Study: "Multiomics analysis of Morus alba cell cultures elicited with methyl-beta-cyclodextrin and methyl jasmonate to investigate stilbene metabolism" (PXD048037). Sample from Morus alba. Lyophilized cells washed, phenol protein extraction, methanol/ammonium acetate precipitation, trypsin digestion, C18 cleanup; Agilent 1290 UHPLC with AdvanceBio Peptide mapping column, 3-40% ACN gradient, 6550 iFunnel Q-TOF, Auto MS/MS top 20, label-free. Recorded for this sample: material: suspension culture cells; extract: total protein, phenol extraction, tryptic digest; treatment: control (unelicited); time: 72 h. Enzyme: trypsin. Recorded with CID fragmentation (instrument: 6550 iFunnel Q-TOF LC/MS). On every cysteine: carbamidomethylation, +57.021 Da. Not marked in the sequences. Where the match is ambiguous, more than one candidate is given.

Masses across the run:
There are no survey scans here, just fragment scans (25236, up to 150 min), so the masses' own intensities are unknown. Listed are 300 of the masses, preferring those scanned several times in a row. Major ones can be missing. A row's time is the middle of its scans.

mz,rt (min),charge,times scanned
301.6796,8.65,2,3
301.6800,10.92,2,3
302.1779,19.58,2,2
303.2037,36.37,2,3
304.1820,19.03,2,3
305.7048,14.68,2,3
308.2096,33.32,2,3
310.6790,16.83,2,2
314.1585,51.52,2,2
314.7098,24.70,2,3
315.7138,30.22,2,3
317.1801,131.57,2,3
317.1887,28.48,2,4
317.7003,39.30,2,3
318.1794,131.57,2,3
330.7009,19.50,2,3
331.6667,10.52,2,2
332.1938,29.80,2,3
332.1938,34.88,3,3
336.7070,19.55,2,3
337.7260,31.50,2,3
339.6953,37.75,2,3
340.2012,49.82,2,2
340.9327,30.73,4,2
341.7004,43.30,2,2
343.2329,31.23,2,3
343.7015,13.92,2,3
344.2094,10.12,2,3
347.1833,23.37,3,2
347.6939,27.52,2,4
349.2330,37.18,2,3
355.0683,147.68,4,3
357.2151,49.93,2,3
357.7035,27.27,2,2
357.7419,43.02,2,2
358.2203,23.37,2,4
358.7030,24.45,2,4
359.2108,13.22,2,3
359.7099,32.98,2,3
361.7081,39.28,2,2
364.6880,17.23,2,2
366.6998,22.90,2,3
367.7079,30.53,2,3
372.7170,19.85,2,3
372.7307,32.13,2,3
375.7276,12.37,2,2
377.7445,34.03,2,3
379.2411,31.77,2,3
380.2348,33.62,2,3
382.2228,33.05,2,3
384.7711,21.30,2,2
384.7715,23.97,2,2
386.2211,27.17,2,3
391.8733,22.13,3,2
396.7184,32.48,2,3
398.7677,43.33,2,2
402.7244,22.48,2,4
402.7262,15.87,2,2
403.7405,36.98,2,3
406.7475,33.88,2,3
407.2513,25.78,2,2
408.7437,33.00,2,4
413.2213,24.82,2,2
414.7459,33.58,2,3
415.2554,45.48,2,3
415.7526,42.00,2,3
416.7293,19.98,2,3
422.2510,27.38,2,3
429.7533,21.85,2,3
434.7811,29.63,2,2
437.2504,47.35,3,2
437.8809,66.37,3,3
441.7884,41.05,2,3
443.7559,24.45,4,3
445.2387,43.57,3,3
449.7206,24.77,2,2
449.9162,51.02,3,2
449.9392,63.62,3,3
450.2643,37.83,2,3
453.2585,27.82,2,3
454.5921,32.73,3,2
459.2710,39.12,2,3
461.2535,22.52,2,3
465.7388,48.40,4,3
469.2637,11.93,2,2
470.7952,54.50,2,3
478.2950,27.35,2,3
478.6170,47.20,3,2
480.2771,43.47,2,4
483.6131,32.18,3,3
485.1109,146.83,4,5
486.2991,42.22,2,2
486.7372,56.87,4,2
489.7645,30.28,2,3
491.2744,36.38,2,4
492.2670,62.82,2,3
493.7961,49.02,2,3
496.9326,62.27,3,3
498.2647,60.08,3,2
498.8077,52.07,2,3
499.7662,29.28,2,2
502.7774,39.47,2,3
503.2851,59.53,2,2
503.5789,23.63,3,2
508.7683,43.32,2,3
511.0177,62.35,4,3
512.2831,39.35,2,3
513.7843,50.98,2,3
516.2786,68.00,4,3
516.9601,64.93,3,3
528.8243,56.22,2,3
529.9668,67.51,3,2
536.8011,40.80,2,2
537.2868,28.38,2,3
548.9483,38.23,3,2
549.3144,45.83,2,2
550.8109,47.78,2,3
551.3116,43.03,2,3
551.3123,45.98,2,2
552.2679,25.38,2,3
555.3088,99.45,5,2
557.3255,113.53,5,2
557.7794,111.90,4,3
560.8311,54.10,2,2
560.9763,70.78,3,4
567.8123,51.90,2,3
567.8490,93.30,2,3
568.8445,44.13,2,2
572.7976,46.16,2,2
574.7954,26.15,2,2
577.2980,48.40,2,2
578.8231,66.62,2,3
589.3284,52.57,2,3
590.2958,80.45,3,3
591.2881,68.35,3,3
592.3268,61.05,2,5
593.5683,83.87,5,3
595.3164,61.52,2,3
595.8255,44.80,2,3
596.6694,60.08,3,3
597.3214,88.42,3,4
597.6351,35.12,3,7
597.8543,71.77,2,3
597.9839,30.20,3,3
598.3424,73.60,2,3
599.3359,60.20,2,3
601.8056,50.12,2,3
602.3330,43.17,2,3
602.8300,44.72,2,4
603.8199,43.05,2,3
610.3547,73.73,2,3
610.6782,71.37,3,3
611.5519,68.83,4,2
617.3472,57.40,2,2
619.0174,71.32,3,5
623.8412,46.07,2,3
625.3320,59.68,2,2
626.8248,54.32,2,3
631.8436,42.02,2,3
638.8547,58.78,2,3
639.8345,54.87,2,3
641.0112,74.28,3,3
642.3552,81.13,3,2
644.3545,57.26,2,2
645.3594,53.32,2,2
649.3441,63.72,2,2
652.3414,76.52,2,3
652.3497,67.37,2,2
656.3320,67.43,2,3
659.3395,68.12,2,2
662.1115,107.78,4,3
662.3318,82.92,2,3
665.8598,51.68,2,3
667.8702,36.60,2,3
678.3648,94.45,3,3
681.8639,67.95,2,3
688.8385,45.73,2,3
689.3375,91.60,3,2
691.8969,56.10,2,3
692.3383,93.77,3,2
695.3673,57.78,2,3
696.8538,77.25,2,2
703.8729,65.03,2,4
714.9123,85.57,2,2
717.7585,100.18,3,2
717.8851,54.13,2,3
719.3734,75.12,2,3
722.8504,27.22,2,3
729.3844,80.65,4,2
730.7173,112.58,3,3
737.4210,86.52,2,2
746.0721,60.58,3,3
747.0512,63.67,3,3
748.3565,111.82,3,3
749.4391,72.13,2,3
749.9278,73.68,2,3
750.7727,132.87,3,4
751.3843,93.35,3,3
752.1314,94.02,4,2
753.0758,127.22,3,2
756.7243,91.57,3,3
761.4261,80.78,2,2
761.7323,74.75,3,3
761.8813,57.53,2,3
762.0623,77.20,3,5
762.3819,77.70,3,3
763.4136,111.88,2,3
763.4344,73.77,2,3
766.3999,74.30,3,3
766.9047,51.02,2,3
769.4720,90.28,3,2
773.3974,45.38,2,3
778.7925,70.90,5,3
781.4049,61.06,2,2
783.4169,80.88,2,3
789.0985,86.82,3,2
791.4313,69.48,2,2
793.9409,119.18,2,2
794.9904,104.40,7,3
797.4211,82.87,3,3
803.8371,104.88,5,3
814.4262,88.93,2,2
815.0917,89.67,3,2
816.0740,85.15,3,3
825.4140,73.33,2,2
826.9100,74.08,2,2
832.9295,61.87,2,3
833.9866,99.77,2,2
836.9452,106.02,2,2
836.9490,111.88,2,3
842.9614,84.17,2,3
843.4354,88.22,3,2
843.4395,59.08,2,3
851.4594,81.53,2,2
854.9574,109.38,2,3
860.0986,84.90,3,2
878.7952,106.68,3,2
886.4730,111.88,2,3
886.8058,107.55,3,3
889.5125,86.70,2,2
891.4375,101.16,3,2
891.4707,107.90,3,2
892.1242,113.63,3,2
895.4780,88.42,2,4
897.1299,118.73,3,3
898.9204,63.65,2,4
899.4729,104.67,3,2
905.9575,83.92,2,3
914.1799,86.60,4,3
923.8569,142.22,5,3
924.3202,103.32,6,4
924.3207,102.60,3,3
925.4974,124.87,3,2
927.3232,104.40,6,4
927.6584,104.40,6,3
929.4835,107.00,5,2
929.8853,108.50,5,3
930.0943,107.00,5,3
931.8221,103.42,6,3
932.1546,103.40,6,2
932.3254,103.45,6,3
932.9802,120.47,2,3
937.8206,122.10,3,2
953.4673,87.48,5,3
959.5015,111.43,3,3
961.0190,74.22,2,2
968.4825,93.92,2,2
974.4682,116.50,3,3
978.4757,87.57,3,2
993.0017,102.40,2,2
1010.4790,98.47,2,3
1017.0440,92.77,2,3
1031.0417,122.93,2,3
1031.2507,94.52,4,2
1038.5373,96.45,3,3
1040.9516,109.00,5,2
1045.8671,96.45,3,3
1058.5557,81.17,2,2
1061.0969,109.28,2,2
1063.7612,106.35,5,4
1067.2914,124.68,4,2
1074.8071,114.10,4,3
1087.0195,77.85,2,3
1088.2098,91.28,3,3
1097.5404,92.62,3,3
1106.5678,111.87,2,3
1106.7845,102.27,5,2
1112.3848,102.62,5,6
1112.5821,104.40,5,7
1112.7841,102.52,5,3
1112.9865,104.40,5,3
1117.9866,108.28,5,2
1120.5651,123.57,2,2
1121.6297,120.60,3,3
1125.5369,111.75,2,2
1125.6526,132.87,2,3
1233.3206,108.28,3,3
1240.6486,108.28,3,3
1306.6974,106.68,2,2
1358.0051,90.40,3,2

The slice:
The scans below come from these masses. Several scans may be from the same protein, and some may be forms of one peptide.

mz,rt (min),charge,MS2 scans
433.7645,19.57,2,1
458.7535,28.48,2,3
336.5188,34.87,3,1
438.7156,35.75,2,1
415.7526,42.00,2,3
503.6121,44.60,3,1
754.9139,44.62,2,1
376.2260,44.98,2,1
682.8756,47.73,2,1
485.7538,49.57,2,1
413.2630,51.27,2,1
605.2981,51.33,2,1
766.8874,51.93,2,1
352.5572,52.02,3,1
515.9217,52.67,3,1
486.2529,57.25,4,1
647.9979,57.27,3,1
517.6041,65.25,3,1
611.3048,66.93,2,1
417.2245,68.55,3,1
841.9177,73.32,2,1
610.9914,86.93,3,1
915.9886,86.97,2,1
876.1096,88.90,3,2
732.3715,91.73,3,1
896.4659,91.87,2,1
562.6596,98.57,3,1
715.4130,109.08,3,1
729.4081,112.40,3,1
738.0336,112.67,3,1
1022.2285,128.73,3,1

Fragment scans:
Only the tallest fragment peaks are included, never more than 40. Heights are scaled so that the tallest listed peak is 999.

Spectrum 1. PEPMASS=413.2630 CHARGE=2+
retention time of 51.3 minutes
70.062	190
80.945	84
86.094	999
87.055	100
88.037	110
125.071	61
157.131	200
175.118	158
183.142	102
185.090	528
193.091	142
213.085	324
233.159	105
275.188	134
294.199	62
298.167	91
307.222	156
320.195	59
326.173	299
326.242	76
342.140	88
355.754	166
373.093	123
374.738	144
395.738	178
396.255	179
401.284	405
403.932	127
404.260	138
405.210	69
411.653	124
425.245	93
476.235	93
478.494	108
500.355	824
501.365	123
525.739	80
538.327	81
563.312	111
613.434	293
Assignments: 175.12 is y(1) | 401.28 is y(3) | 500.36 is y(4) | 613.43 is y(5) | 307.22 is y(5)²⁺ | 355.75 is y(6)²⁺ | 213.09 is b(2) | 326.17 is b(3) | 425.25 is b(4) | 538.33 is b(5) | 185.09 is a(2) | 404.26 is precursor-H2O²⁺ | 326.24 is int IVI | 70.06 is imm. P | 86.09 is imm. L/I
Call: DPIVILR [secure]

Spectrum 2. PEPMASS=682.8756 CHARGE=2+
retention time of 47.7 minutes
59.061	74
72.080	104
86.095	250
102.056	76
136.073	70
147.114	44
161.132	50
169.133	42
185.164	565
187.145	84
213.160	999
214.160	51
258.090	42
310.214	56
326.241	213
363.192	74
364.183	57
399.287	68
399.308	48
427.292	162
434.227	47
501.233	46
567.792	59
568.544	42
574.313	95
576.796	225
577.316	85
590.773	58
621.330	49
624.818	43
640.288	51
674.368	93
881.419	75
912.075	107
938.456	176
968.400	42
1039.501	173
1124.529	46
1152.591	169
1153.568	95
Assignments: 147.11 is y(1) | 363.19 is y(3) | 434.23 is y(4) | 881.42 is y(8) | 938.46 is y(9) | 1039.50 is y(10) | 1152.59 is y(11) | 576.80 is y(11)²⁺ | 213.16 is b(2) | 326.24 is b(3) | 427.29 is b(4) | 567.79 is y(11)-H2O²⁺ | 624.82 is y(12)-NH3²⁺ | 185.16 is a(2) | 674.37 is precursor-NH3²⁺ | 72.08 is imm. V | 86.10 is imm. L/I | 102.06 is imm. E | 136.07 is imm. Y
Call: VILTGYNGIASEK [secure]

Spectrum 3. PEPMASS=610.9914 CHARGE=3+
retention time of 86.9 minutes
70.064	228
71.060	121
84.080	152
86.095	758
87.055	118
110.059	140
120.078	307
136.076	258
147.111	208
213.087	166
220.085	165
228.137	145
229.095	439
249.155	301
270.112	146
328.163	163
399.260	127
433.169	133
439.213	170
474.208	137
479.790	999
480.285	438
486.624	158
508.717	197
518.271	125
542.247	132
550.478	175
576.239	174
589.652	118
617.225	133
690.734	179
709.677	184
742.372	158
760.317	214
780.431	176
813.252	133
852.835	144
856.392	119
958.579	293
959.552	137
Assignments: 147.11 is y(1) | 958.58 is y(8) | 479.79 is y(8)²⁺ | 229.10 is b(2) | 328.16 is b(3) | 760.32 is b(7) | 856.39 is b(8)-NH3 | 87.06 is a(1) | 213.09 is int PD | 433.17 is int YGPD | 70.06 is imm. P | 84.08 is imm. K-NH3 | 86.10 is imm. L/I | 120.08 is imm. F | 136.08 is imm. Y
Call: NNVYGPDIPNLQLFVK [probable]

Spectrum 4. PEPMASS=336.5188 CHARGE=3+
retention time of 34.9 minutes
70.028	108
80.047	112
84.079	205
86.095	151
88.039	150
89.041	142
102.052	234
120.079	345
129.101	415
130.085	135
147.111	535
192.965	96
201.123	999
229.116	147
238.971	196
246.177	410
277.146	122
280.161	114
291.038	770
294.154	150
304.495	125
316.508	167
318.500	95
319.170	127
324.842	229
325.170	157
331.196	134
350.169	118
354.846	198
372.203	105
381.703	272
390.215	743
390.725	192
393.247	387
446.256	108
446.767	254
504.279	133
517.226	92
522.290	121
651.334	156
Assignments: 147.11 is y(1) | 246.18 is y(2) | 393.25 is y(3) | 522.29 is y(4) | 651.33 is y(5) | 390.22 is y(6)²⁺ | 446.77 is y(7)²⁺ | 229.12 is b(2) | 129.10 is y(1)-H2O | 130.09 is y(1)-NH3 | 504.28 is y(4)-H2O | 381.70 is y(6)-NH3²⁺ | 88.04 is a(1) | 201.12 is a(2) | 84.08 is imm. K-NH3 | 86.10 is imm. L/I | 120.08 is imm. F
Call: DLKEEFVK [secure]

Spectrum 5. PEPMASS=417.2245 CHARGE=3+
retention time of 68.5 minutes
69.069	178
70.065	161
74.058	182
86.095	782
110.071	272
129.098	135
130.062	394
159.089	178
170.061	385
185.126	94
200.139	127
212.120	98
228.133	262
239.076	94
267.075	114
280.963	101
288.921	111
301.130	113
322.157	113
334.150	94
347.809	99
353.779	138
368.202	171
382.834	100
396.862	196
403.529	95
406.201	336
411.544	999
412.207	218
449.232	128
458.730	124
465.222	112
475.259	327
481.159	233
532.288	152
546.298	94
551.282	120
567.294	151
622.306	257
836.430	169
Assignments: 622.31 is y(4) | 368.20 is y(5)²⁺ | 836.43 is y(6) | 475.26 is y(7)²⁺ | 532.29 is y(8)²⁺ | 301.13 is b(2) | 411.54 is precursor-NH3³⁺ | 200.14 is int NI-CO | 228.13 is int NI | 86.10 is imm. L/I | 110.07 is imm. H | 159.09 is imm. W
Call: WNITLFHYR [probable]

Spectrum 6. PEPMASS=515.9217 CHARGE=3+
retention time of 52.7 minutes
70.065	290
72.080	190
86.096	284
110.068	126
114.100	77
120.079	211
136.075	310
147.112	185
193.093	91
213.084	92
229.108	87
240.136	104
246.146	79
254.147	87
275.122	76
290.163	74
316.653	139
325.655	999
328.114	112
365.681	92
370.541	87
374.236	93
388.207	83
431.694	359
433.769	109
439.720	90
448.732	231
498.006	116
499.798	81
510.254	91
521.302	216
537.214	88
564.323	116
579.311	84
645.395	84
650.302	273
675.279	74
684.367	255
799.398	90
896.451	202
Assignments: 147.11 is y(1) | 374.24 is y(3) | 521.30 is y(4) | 684.37 is y(5) | 799.40 is y(6) | 896.45 is y(7) | 448.73 is y(7)²⁺ | 388.21 is b(3) | 650.30 is b(5) | 325.66 is b(5)²⁺ | 431.69 is b(7)²⁺ | 439.72 is y(7)-H2O²⁺ | 316.65 is b(5)-H2O²⁺ | 510.25 is precursor-NH3³⁺ | 213.08 is int DP | 275.12 is int HH | 328.11 is int DPD | 537.21 is int HHFD | 70.07 is imm. P | 86.10 is imm. L/I | 120.08 is imm. F | 136.08 is imm. Y
Call: LHHFDPDYFNIK [secure]

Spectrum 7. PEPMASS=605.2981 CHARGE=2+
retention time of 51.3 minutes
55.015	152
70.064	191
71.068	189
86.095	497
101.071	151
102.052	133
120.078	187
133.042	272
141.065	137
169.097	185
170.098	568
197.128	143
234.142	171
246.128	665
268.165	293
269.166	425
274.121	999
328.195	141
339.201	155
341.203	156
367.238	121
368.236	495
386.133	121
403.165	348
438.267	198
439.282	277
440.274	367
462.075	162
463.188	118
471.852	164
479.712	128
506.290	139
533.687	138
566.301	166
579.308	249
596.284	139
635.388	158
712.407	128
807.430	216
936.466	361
Assignments: 234.14 is y(2) | 579.31 is y(5) | 807.43 is y(7) | 936.47 is y(8) | 274.12 is b(2) | 403.17 is b(3) | 133.04 is a(1) | 246.13 is a(2) | 596.28 is precursor-H2O²⁺ | 70.06 is imm. P | 86.10 is imm. L/I | 120.08 is imm. F
Call: CIELDPTFSK [probable]

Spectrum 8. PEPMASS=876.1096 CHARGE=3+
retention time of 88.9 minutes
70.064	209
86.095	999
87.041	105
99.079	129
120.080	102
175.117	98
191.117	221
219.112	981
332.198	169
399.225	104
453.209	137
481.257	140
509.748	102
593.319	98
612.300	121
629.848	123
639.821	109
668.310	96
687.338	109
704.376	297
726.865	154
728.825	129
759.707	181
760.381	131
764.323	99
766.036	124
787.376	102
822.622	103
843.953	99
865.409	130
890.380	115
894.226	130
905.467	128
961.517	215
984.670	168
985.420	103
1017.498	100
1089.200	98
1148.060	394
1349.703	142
Assignments: 175.12 is y(1) | 704.38 is y(6) | 961.52 is y(9) | 481.26 is y(9)²⁺ | 1148.06 is y(21)²⁺ | 219.11 is b(2) | 332.20 is b(3) | 1349.70 is b(12) | 687.34 is y(6)-NH3 | 760.38 is b(14)-H2O²⁺ | 191.12 is a(2) | 70.06 is imm. P | 86.10 is imm. L/I | 120.08 is imm. F
Call: AFIPPFDHPDVIMGQGTVGMEIVR [probable]

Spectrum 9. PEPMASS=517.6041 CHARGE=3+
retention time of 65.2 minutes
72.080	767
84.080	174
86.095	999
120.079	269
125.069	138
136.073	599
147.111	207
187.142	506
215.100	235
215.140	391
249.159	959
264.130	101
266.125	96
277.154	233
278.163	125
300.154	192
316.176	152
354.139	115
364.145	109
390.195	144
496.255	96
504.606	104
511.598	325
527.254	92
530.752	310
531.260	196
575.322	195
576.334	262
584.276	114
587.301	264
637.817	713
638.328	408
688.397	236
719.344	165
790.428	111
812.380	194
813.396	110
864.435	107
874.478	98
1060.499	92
Assignments: 147.11 is y(1) | 390.20 is y(4) | 527.25 is y(5) | 264.13 is y(5)²⁺ | 584.28 is y(6) | 812.38 is y(8) | 1060.50 is y(10) | 530.75 is y(10)²⁺ | 587.30 is y(11)²⁺ | 637.82 is y(12)²⁺ | 719.34 is y(13)²⁺ | 277.15 is b(2) | 249.16 is a(2) | 511.60 is precursor-H2O³⁺ | 364.15 is int TFD | 84.08 is imm. K-NH3 | 86.10 is imm. L/I | 120.08 is imm. F | 136.07 is imm. Y
Call: LYTLTFDLGHAGDK [probable]

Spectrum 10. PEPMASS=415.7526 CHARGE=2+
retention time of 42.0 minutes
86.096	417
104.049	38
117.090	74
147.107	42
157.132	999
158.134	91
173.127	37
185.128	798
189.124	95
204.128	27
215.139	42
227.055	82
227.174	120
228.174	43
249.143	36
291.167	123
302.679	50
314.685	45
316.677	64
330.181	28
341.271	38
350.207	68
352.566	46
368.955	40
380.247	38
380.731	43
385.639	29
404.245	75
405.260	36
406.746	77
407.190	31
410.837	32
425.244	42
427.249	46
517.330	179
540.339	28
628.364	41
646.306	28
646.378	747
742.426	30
Assignments: 291.17 is y(3) | 404.25 is y(4) | 517.33 is y(5) | 646.38 is y(6) | 185.13 is b(2) | 427.25 is b(4) | 540.34 is b(5) | 628.36 is y(6)-H2O | 314.69 is y(6)-H2O²⁺ | 742.43 is y(7)-NH3 | 157.13 is a(2) | 406.75 is precursor-H2O²⁺ | 227.17 is int LL | 86.10 is imm. L/I | 158.13 is a(2) M+1
Call: AIELLSGK [probable]

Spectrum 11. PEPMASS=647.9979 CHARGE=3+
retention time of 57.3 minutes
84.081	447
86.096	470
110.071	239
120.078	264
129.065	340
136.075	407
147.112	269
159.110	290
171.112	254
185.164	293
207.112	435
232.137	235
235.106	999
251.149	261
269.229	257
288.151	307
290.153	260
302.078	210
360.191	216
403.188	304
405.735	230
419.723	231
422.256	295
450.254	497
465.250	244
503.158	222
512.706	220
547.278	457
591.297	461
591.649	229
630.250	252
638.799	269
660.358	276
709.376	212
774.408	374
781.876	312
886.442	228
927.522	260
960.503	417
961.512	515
Assignments: 147.11 is y(1) | 886.44 is y(17)²⁺ | 591.30 is y(17)³⁺ | 171.11 is b(2) | 450.25 is b(5) | 927.52 is b(10) | 84.08 is imm. K-NH3 | 86.10 is imm. L/I | 110.07 is imm. H | 120.08 is imm. F | 136.08 is imm. Y
Call: LGAAHLGLGHFDDAVSAYK [uncertain]

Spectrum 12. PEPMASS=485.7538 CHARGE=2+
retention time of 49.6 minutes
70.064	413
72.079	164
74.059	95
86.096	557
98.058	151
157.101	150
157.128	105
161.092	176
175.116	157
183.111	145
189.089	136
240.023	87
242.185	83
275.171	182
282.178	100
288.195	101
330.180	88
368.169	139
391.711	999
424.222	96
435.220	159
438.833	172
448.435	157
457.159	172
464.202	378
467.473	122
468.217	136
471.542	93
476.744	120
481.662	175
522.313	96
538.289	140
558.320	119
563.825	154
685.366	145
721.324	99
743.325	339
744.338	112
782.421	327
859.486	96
Assignments: 175.12 is y(1) | 538.29 is y(4) | 685.37 is y(5) | 782.42 is y(6) | 391.71 is y(6)²⁺ | 189.09 is b(2) | 74.06 is a(1) | 161.09 is a(2) | 476.74 is precursor-H2O²⁺ | 70.06 is imm. P | 86.10 is imm. L/I
Call: TSPFSLYR [probable]

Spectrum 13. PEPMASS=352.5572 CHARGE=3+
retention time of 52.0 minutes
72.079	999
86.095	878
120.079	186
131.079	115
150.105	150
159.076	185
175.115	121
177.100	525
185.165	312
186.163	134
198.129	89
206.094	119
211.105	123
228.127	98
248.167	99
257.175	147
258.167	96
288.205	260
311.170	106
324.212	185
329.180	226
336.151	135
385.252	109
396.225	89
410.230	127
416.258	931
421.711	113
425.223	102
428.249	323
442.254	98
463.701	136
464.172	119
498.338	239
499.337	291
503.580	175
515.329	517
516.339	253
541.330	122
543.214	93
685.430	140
Assignments: 175.12 is y(1) | 288.21 is y(2) | 416.26 is y(3) | 515.33 is y(4) | 258.17 is y(4)²⁺ | 685.43 is y(6) | 428.25 is b(5) | 541.33 is b(6) | 410.23 is b(5)-H2O | 185.17 is a(2) | 159.08 is int SA | 329.18 is int SAGI | 72.08 is imm. V | 86.10 is imm. L/I
Call: LVSAGIVQIR [secure]

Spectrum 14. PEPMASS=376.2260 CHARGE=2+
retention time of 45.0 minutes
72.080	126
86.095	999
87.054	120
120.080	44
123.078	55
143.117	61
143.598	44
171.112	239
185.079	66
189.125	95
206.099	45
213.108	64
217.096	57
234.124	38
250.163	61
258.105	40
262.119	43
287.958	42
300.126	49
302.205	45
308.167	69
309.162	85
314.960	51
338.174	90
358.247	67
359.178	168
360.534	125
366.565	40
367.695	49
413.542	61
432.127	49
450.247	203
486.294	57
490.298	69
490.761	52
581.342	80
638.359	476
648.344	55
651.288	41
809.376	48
Assignments: 189.13 is y(2) | 302.21 is y(3) | 581.34 is y(6) | 638.36 is y(7) | 171.11 is b(2) | 450.25 is b(5) | 143.12 is a(2) | 86.10 is imm. L/I
Call: LGAAHLGL [probable]

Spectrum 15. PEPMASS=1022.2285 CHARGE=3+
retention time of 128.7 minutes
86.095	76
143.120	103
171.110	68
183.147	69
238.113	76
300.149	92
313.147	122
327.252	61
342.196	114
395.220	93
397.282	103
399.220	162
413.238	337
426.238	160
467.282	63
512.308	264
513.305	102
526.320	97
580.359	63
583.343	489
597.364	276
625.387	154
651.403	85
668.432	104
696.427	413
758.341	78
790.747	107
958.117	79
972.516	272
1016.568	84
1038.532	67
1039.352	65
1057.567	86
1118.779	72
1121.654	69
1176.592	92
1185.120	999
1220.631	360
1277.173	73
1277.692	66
Assignments: 972.52 is y(18)²⁺ | 1057.57 is y(20)²⁺ | 1185.12 is y(23)²⁺ | 1220.63 is y(24)²⁺ | 1277.17 is y(25)²⁺ | 171.11 is b(2) | 399.22 is b(4) | 512.31 is b(5) | 625.39 is b(6) | 696.43 is b(7) | 1121.65 is b(12) | 1176.59 is y(23)-NH3²⁺ | 143.12 is a(2) | 668.43 is a(7) | 1016.57 is precursor-NH3³⁺ | 313.15 is int PSAG | 413.24 is int ALDL | 86.10 is imm. L/I
Call: VALDLLAPSAGLPPIGAIEEMDKVVGDVFK [uncertain]

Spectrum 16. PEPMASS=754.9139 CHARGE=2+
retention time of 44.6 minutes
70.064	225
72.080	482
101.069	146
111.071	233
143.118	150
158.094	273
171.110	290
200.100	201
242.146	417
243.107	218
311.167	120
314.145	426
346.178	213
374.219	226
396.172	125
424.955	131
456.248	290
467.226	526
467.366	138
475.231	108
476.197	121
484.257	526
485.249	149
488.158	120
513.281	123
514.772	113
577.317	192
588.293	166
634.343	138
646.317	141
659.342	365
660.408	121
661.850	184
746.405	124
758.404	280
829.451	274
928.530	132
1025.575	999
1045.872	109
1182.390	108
Assignments: 346.18 is y(4) | 475.23 is y(5) | 659.34 is y(7) | 758.40 is y(8) | 829.45 is y(9) | 928.53 is y(10) | 1025.58 is y(11) | 513.28 is y(11)²⁺ | 577.32 is y(12)²⁺ | 634.34 is y(13)²⁺ | 171.11 is b(2) | 242.15 is b(3) | 484.26 is b(5) | 158.09 is y(1)-NH3 | 456.25 is y(10)-NH3²⁺ | 467.23 is b(5)-NH3 | 143.12 is a(2) | 746.41 is precursor-NH3²⁺ | 243.11 is int NQ | 314.15 is int ANQ | 70.06 is imm. P | 72.08 is imm. V
Call: AVANQPVAVAIEGGGR [secure]

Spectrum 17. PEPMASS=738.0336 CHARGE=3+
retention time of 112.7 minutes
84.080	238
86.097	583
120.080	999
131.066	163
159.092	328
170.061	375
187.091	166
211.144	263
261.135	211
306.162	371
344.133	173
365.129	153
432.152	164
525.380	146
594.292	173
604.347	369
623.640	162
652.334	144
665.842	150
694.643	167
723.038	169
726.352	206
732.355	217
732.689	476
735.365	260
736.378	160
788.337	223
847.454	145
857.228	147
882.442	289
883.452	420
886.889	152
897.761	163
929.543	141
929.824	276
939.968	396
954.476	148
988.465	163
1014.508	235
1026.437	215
Assignments: 735.37 is y(6) | 882.44 is y(7) | 939.97 is y(16)²⁺ | 306.16 is a(2) | 732.36 is precursor-NH3³⁺ | 84.08 is imm. K-NH3 | 86.10 is imm. L/I | 120.08 is imm. F | 159.09 is imm. W | 732.69 is precursor-NH3³⁺ M+1
Call: WFDPLRESLDAFMENITK [uncertain]

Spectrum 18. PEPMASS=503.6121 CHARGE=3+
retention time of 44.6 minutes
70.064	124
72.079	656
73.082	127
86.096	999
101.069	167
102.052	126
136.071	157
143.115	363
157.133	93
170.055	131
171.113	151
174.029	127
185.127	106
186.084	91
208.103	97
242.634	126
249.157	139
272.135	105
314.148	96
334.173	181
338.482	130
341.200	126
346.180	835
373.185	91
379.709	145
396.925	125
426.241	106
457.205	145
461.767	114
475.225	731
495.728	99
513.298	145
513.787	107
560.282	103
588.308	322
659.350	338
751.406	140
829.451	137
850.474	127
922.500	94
Same neutral mass as scan 16, in a different charge state and at about the same time. The peaks in common include that scan's b(2), y(4), y(5), y(7) and y(9).
Assignments: 346.18 is y(4) | 475.23 is y(5) | 588.31 is y(6) | 659.35 is y(7) | 379.71 is y(8)²⁺ | 829.45 is y(9) | 171.11 is b(2) | 751.41 is b(8) | 850.47 is b(9) | 272.14 is y(3)-NH3 | 157.13 is int AI-CO | 185.13 is int AI | 314.15 is int ANQ | 70.06 is imm. P | 72.08 is imm. V | 86.10 is imm. L/I | 101.07 is imm. Q | 73.08 is imm. V M+1
Call: AVANQPVAVAIEGGGR [secure]

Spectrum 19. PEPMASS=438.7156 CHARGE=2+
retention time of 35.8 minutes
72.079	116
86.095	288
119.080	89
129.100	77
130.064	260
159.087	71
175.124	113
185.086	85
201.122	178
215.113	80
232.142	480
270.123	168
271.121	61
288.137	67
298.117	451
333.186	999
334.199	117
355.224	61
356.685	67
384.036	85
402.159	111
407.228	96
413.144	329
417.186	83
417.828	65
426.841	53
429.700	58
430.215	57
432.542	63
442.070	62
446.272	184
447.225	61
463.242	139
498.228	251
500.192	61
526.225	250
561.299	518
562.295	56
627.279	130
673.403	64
Assignments: 232.14 is y(2) | 333.19 is y(3) | 446.27 is y(4) | 561.30 is y(5) | 215.11 is y(2)-NH3 | 298.12 is b(2)-H2O | 413.14 is b(3)-H2O | 526.23 is b(4)-H2O | 627.28 is b(5)-H2O | 288.14 is a(2) | 86.10 is imm. L/I
Call: EWDITGR [secure]

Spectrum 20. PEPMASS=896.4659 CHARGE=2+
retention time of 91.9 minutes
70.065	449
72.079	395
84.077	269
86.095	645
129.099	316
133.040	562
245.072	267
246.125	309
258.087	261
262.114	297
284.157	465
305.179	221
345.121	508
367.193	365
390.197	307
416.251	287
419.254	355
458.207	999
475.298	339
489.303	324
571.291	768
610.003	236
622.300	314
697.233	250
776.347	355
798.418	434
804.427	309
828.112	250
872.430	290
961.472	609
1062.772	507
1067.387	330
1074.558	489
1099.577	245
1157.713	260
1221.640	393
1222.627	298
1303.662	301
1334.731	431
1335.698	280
Assignments: 305.18 is y(3) | 489.30 is y(5) | 961.47 is y(9) | 1074.56 is y(10) | 1221.64 is y(11) | 1334.73 is y(12) | 804.43 is y(14)²⁺ | 345.12 is b(3) | 458.21 is b(4) | 571.29 is b(5) | 70.07 is imm. P | 86.10 is imm. L/I
Call: SPCIIFIDEIDAIGTK [secure]

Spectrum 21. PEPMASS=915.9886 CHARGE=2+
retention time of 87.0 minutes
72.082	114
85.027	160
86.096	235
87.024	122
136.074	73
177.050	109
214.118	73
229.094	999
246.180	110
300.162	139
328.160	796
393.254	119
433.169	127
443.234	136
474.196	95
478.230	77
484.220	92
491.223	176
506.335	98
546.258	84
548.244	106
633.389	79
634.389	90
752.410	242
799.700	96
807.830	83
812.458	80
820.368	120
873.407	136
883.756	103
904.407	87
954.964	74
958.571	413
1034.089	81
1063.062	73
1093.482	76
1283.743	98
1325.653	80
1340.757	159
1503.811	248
Same neutral mass as scan 3, in a different charge state and at about the same time. Shared peaks include scan 3's b(2), b(3) and y(8).
Assignments: 246.18 is y(2) | 393.25 is y(3) | 506.34 is y(4) | 634.39 is y(5) | 958.57 is y(8) | 1283.74 is y(11) | 1340.76 is y(12) | 1503.81 is y(13) | 752.41 is y(13)²⁺ | 229.09 is b(2) | 328.16 is b(3) | 491.22 is b(4) | 548.24 is b(5) | 873.41 is b(8) | 1325.65 is b(12) | 474.20 is b(4)-NH3 | 300.16 is a(3) | 214.12 is int NV | 433.17 is int YGPD | 72.08 is imm. V | 86.10 is imm. L/I | 136.07 is imm. Y
Call: NNVYGPDIPNLQLFVK [secure]

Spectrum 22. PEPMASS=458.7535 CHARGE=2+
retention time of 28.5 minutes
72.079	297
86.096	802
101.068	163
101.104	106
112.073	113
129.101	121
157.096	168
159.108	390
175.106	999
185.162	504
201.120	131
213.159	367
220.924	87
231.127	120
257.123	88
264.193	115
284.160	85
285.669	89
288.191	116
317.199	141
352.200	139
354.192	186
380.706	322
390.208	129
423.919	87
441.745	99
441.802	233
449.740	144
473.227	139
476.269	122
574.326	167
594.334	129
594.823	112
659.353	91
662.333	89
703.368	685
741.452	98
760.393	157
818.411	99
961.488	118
Assignments: -
Call: unidentified

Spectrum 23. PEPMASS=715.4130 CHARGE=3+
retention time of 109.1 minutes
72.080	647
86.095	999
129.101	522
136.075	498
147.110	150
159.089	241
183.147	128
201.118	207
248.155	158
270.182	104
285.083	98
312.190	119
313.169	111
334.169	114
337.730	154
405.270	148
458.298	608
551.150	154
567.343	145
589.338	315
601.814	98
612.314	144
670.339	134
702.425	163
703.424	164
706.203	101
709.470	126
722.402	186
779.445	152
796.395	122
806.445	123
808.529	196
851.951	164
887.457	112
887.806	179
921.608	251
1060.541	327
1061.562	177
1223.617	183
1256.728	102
Assignments: 147.11 is y(1) | 458.30 is y(4) | 589.34 is y(5) | 702.43 is y(6) | 1060.54 is y(9) | 1223.62 is y(10) | 612.31 is y(10)²⁺ | 270.18 is b(5)²⁺ | 709.47 is b(7) | 808.53 is b(8) | 921.61 is b(9) | 1256.73 is b(12) | 129.10 is y(1)-H2O | 312.19 is int PLT | 72.08 is imm. V | 86.10 is imm. L/I | 136.08 is imm. Y | 159.09 is imm. W
Call: IKPSLVAVLYGDWIMPLTK [secure]

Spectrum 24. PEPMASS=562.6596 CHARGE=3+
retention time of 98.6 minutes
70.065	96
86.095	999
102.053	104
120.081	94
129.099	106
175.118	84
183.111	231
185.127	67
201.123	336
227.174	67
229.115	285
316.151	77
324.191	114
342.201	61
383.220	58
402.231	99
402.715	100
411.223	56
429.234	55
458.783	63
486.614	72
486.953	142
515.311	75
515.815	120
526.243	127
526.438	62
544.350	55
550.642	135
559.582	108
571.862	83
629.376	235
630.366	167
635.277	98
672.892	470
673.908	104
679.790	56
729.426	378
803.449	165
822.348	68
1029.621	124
Assignments: 175.12 is y(1) | 544.35 is y(5) | 803.45 is y(8) | 402.23 is y(8)²⁺ | 1029.62 is y(10) | 515.31 is y(10)²⁺ | 571.86 is y(11)²⁺ | 629.38 is y(12)²⁺ | 672.89 is y(13)²⁺ | 729.43 is y(14)²⁺ | 229.12 is b(2) | 342.20 is b(3) | 429.23 is b(4) | 324.19 is b(3)-H2O | 411.22 is b(4)-H2O | 526.24 is b(5)-H2O | 102.05 is a(1) | 201.12 is a(2) | 227.17 is int IL | 316.15 is int LSD | 86.10 is imm. L/I
Call: EVLSDILLGMAAGLKR [secure]

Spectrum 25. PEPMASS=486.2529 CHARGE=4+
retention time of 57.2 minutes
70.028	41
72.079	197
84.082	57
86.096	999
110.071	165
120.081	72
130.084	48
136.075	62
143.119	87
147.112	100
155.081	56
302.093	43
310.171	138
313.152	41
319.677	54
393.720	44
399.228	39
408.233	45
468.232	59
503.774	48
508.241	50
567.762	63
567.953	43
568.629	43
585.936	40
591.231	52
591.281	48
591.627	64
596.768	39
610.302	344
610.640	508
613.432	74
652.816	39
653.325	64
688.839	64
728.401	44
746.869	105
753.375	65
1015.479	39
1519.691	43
Assignments: 147.11 is y(1) | 310.17 is y(2) | 319.68 is y(6)²⁺ | 753.38 is y(7) | 1015.48 is y(9) | 508.24 is y(9)²⁺ | 746.87 is y(14)²⁺ | 610.30 is y(18)³⁺ | 652.82 is b(13)²⁺ | 130.08 is y(1)-NH3 | 567.76 is y(10)-H2O²⁺ | 596.77 is y(11)-NH3²⁺ | 143.12 is a(2) | 72.08 is imm. V | 84.08 is imm. K-NH3 | 86.10 is imm. L/I | 110.07 is imm. H | 120.08 is imm. F | 136.08 is imm. Y | 610.64 is y(18)³⁺ M+1
Call: LGAAHLGLGHFDDAVSAYK [probable]

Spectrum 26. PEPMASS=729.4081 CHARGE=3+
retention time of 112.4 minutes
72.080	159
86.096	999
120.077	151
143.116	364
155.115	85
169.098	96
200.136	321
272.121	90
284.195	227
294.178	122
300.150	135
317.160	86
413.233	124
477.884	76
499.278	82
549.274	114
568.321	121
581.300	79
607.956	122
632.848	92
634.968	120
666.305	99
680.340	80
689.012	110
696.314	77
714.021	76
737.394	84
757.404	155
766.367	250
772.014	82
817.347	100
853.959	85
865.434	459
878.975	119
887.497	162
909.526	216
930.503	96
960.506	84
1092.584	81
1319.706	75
Assignments: 581.30 is y(5) | 766.37 is y(7) | 865.43 is y(8) | 1092.58 is y(10) | 887.50 is y(17)²⁺ | 284.20 is b(3) | 413.23 is b(4) | 960.51 is y(9)-H2O | 878.98 is y(17)-NH3²⁺ | 143.12 is a(2) | 72.08 is imm. V | 86.10 is imm. L/I | 120.08 is imm. F
Call: GIIEPISASIINLVNADFTAK [probable]

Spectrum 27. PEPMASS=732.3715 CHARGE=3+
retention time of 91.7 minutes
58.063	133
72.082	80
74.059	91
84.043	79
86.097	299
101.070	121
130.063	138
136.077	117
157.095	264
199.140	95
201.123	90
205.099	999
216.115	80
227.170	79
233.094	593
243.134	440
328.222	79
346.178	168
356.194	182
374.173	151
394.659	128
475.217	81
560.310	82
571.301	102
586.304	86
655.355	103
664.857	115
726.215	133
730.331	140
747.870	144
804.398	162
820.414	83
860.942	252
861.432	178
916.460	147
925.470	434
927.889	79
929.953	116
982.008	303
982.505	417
Assignments: 74.06 is y(1)²⁺ | 820.41 is y(7) | 747.87 is y(13)²⁺ | 804.40 is y(14)²⁺ | 860.94 is y(15)²⁺ | 925.47 is y(16)²⁺ | 982.01 is y(17)²⁺ | 233.09 is b(2) | 346.18 is b(3) | 475.22 is b(4) | 916.46 is y(16)-H2O²⁺ | 205.10 is a(2) | 243.13 is int LE | 356.19 is int LNQ | 374.17 is int MLE | 84.04 is imm. E-H2O | 86.10 is imm. L/I | 101.07 is imm. Q | 982.51 is y(17)²⁺ M+1
Call: TMLELLNQLDGFSSDDRIK [probable]

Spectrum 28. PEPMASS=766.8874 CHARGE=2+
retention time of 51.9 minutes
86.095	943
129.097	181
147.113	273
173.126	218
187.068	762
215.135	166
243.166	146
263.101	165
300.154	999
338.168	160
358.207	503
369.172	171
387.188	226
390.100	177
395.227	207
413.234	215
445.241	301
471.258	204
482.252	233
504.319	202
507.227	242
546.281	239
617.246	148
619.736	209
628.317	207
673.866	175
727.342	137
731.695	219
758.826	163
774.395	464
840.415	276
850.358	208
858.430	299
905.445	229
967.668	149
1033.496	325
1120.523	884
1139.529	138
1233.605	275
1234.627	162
Assignments: 147.11 is y(1) | 358.21 is y(3) | 445.24 is y(4) | 546.28 is y(5) | 774.40 is y(7) | 905.45 is y(8) | 1033.50 is y(9) | 1120.52 is y(10) | 1233.61 is y(11) | 673.87 is y(12)²⁺ | 187.07 is b(2) | 300.15 is b(3) | 413.23 is b(4) | 628.32 is b(6) | 858.43 is b(8) | 395.23 is b(4)-H2O | 482.25 is b(5)-H2O | 840.42 is b(8)-H2O | 86.10 is imm. L/I
Call: EGIISQMVETSPNK [secure]

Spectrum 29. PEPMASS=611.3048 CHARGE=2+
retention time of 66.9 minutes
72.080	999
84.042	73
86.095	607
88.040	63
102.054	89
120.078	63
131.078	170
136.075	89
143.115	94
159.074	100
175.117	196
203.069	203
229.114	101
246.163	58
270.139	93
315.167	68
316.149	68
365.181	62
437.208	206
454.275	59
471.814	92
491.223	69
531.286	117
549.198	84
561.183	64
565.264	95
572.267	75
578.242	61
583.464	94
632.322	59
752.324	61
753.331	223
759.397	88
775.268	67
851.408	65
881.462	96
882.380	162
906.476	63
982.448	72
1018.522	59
Assignments: 175.12 is y(1) | 531.29 is y(5) | 759.40 is y(7) | 906.48 is y(8) | 203.07 is b(2) | 316.15 is b(3) | 578.24 is b(5) | 72.08 is imm. V | 86.10 is imm. L/I | 88.04 is imm. D | 102.05 is imm. E
Call: SDLFDIGEVAR [probable]

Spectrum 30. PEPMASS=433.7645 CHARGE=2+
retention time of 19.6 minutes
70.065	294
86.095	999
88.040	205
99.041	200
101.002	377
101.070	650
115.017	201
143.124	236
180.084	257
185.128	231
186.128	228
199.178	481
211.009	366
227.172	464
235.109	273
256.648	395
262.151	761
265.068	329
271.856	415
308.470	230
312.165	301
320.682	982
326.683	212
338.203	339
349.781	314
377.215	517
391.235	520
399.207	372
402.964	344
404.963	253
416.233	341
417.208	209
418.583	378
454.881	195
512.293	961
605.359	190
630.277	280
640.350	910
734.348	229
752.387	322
Assignments: 262.15 is y(2) | 399.21 is y(3) | 512.29 is y(4) | 256.65 is y(4)²⁺ | 640.35 is y(5) | 320.68 is y(5)²⁺ | 377.22 is y(6)²⁺ | 227.17 is b(2) | 312.17 is y(5)-NH3²⁺ | 338.20 is b(3)-NH3 | 199.18 is a(2) | 86.10 is imm. L/I | 101.07 is imm. Q
Call: ILQIHSR [secure]

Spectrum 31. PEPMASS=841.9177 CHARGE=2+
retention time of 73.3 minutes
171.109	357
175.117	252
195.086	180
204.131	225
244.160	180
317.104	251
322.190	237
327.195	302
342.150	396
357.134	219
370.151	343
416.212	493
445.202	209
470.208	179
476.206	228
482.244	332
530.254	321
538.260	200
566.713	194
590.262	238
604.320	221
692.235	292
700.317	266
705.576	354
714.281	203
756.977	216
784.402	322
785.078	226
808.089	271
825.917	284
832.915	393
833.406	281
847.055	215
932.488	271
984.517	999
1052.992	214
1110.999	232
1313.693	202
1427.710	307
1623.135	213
Assignments: -
Call: no confident match

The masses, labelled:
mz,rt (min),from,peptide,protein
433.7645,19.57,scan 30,ILQIHSR,26S protease regulatory subunit 6A-A-like protein (W9RKL9)
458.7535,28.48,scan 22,unknown,-
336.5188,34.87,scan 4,DLKEEFVK,argininosuccinate synthase (W9S1K2)
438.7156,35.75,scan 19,EWDITGR,argininosuccinate synthase (W9S1K2)
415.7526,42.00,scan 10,AIELLSGK,DUF642 domain-containing protein (W9S6P4)
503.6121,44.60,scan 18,AVANQPVAVAIEGGGR,Cysteine proteinase RD21a (W9RJD1)
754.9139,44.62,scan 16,AVANQPVAVAIEGGGR,Cysteine proteinase RD21a (W9RJD1)
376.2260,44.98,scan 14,LGAAHLGL,Heat shock protein STI (W9R4M6)
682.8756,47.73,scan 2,VILTGYNGIASEK,Pollen-specific protein C13 (W9SH60)
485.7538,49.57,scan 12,TSPFSLYR,argininosuccinate synthase (W9S1K2)
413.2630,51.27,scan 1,DPIVILR,EF-hand domain-containing protein (W9QG68)
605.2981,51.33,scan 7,CIELDPTFSK,Heat shock protein STI (W9R4M6)
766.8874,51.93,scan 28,EGIISQMVETSPNK,DUF642 domain-containing protein (W9S6P4)
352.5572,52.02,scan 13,LVSAGIVQIR,Heat shock protein STI (W9R4M6)
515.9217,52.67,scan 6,LHHFDPDYFNIK,Eukaryotic translation initiation factor 3 subunit I (W9SJS4)
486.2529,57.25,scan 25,LGAAHLGLGHFDDAVSAYK,Heat shock protein STI (W9R4M6)
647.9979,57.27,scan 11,LGAAHLGLGHFDDAVSAYK (uncertain),"Heat shock protein STI (W9R4M6), if the peptide is right"
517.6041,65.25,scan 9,LYTLTFDLGHAGDK,DUF642 domain-containing protein (W9S6P4)
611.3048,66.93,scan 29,SDLFDIGEVAR,30S ribosomal protein S9 (W9QBL3)
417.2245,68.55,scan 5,WNITLFHYR,Threonine dehydratase (W9RGL2)
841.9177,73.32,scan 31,unknown,-
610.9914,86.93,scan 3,NNVYGPDIPNLQLFVK,alpha-D-xyloside xylohydrolase (W9SB70)
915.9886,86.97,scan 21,NNVYGPDIPNLQLFVK,alpha-D-xyloside xylohydrolase (W9SB70)
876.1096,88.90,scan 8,AFIPPFDHPDVIMGQGTVGMEIVR,Threonine dehydratase (W9RGL2)
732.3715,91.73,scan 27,TMLELLNQLDGFSSDDRIK,26S protease regulatory subunit 6A-A-like protein (W9RKL9)
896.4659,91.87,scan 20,SPCIIFIDEIDAIGTK,26S protease regulatory subunit 6A-A-like protein (W9RKL9)
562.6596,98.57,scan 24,EVLSDILLGMAAGLKR,EF-hand domain-containing protein (W9QG68)
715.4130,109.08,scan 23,IKPSLVAVLYGDWIMPLTK,chorismate mutase (W9QTD0)
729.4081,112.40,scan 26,GIIEPISASIINLVNADFTAK,D-3-phosphoglycerate dehydrogenase (W9S6H0)
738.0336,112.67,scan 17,WFDPLRESLDAFMENITK (uncertain),"argininosuccinate synthase (W9S1K2), if the peptide is right"
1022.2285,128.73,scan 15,VALDLLAPSAGLPPIGAIEEMDKVVGDVFK (uncertain),"EF-hand domain-containing protein (W9QG68), if the peptide is right"

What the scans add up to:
- Scans 1 and 24: 2 peptides of EF-hand domain-containing protein (L484_003233, W9QG68, Morus notabilis). These scans cover residues 114-136 of its 380 residues. Scan 15 may belong here too.
- Scans 4, 12 and 19: 3 peptides of argininosuccinate synthase (L484_002180, W9S1K2, Morus notabilis). These scans cover residues 366-373, 588-595 and 672-678 of its 925 residues. Scan 17 may belong here too.
- Scans 5 and 8: 2 peptides of Threonine dehydratase (L484_022629, W9RGL2, Morus notabilis). These scans cover residues 249-272 and 554-562 of its 610 residues.
- Scans 7, 13, 14 and 25: 4 peptides of Heat shock protein STI (L484_019004, W9R4M6, Morus notabilis). These scans cover residues 76-94, 445-454 and 565-574 of its 574 residues. Scan 11 may belong here too.
- Scans 9, 10 and 28: 3 peptides of DUF642 domain-containing protein (L484_021680, W9S6P4, Morus notabilis). These scans cover residues 241-276 of its 443 residues.
- Scans 20, 27 and 30: 3 peptides of 26S protease regulatory subunit 6A-A-like protein (L484_000857, W9RKL9, Morus notabilis). These scans cover residues 21-36, 51-69 and 107-113 of its 181 residues.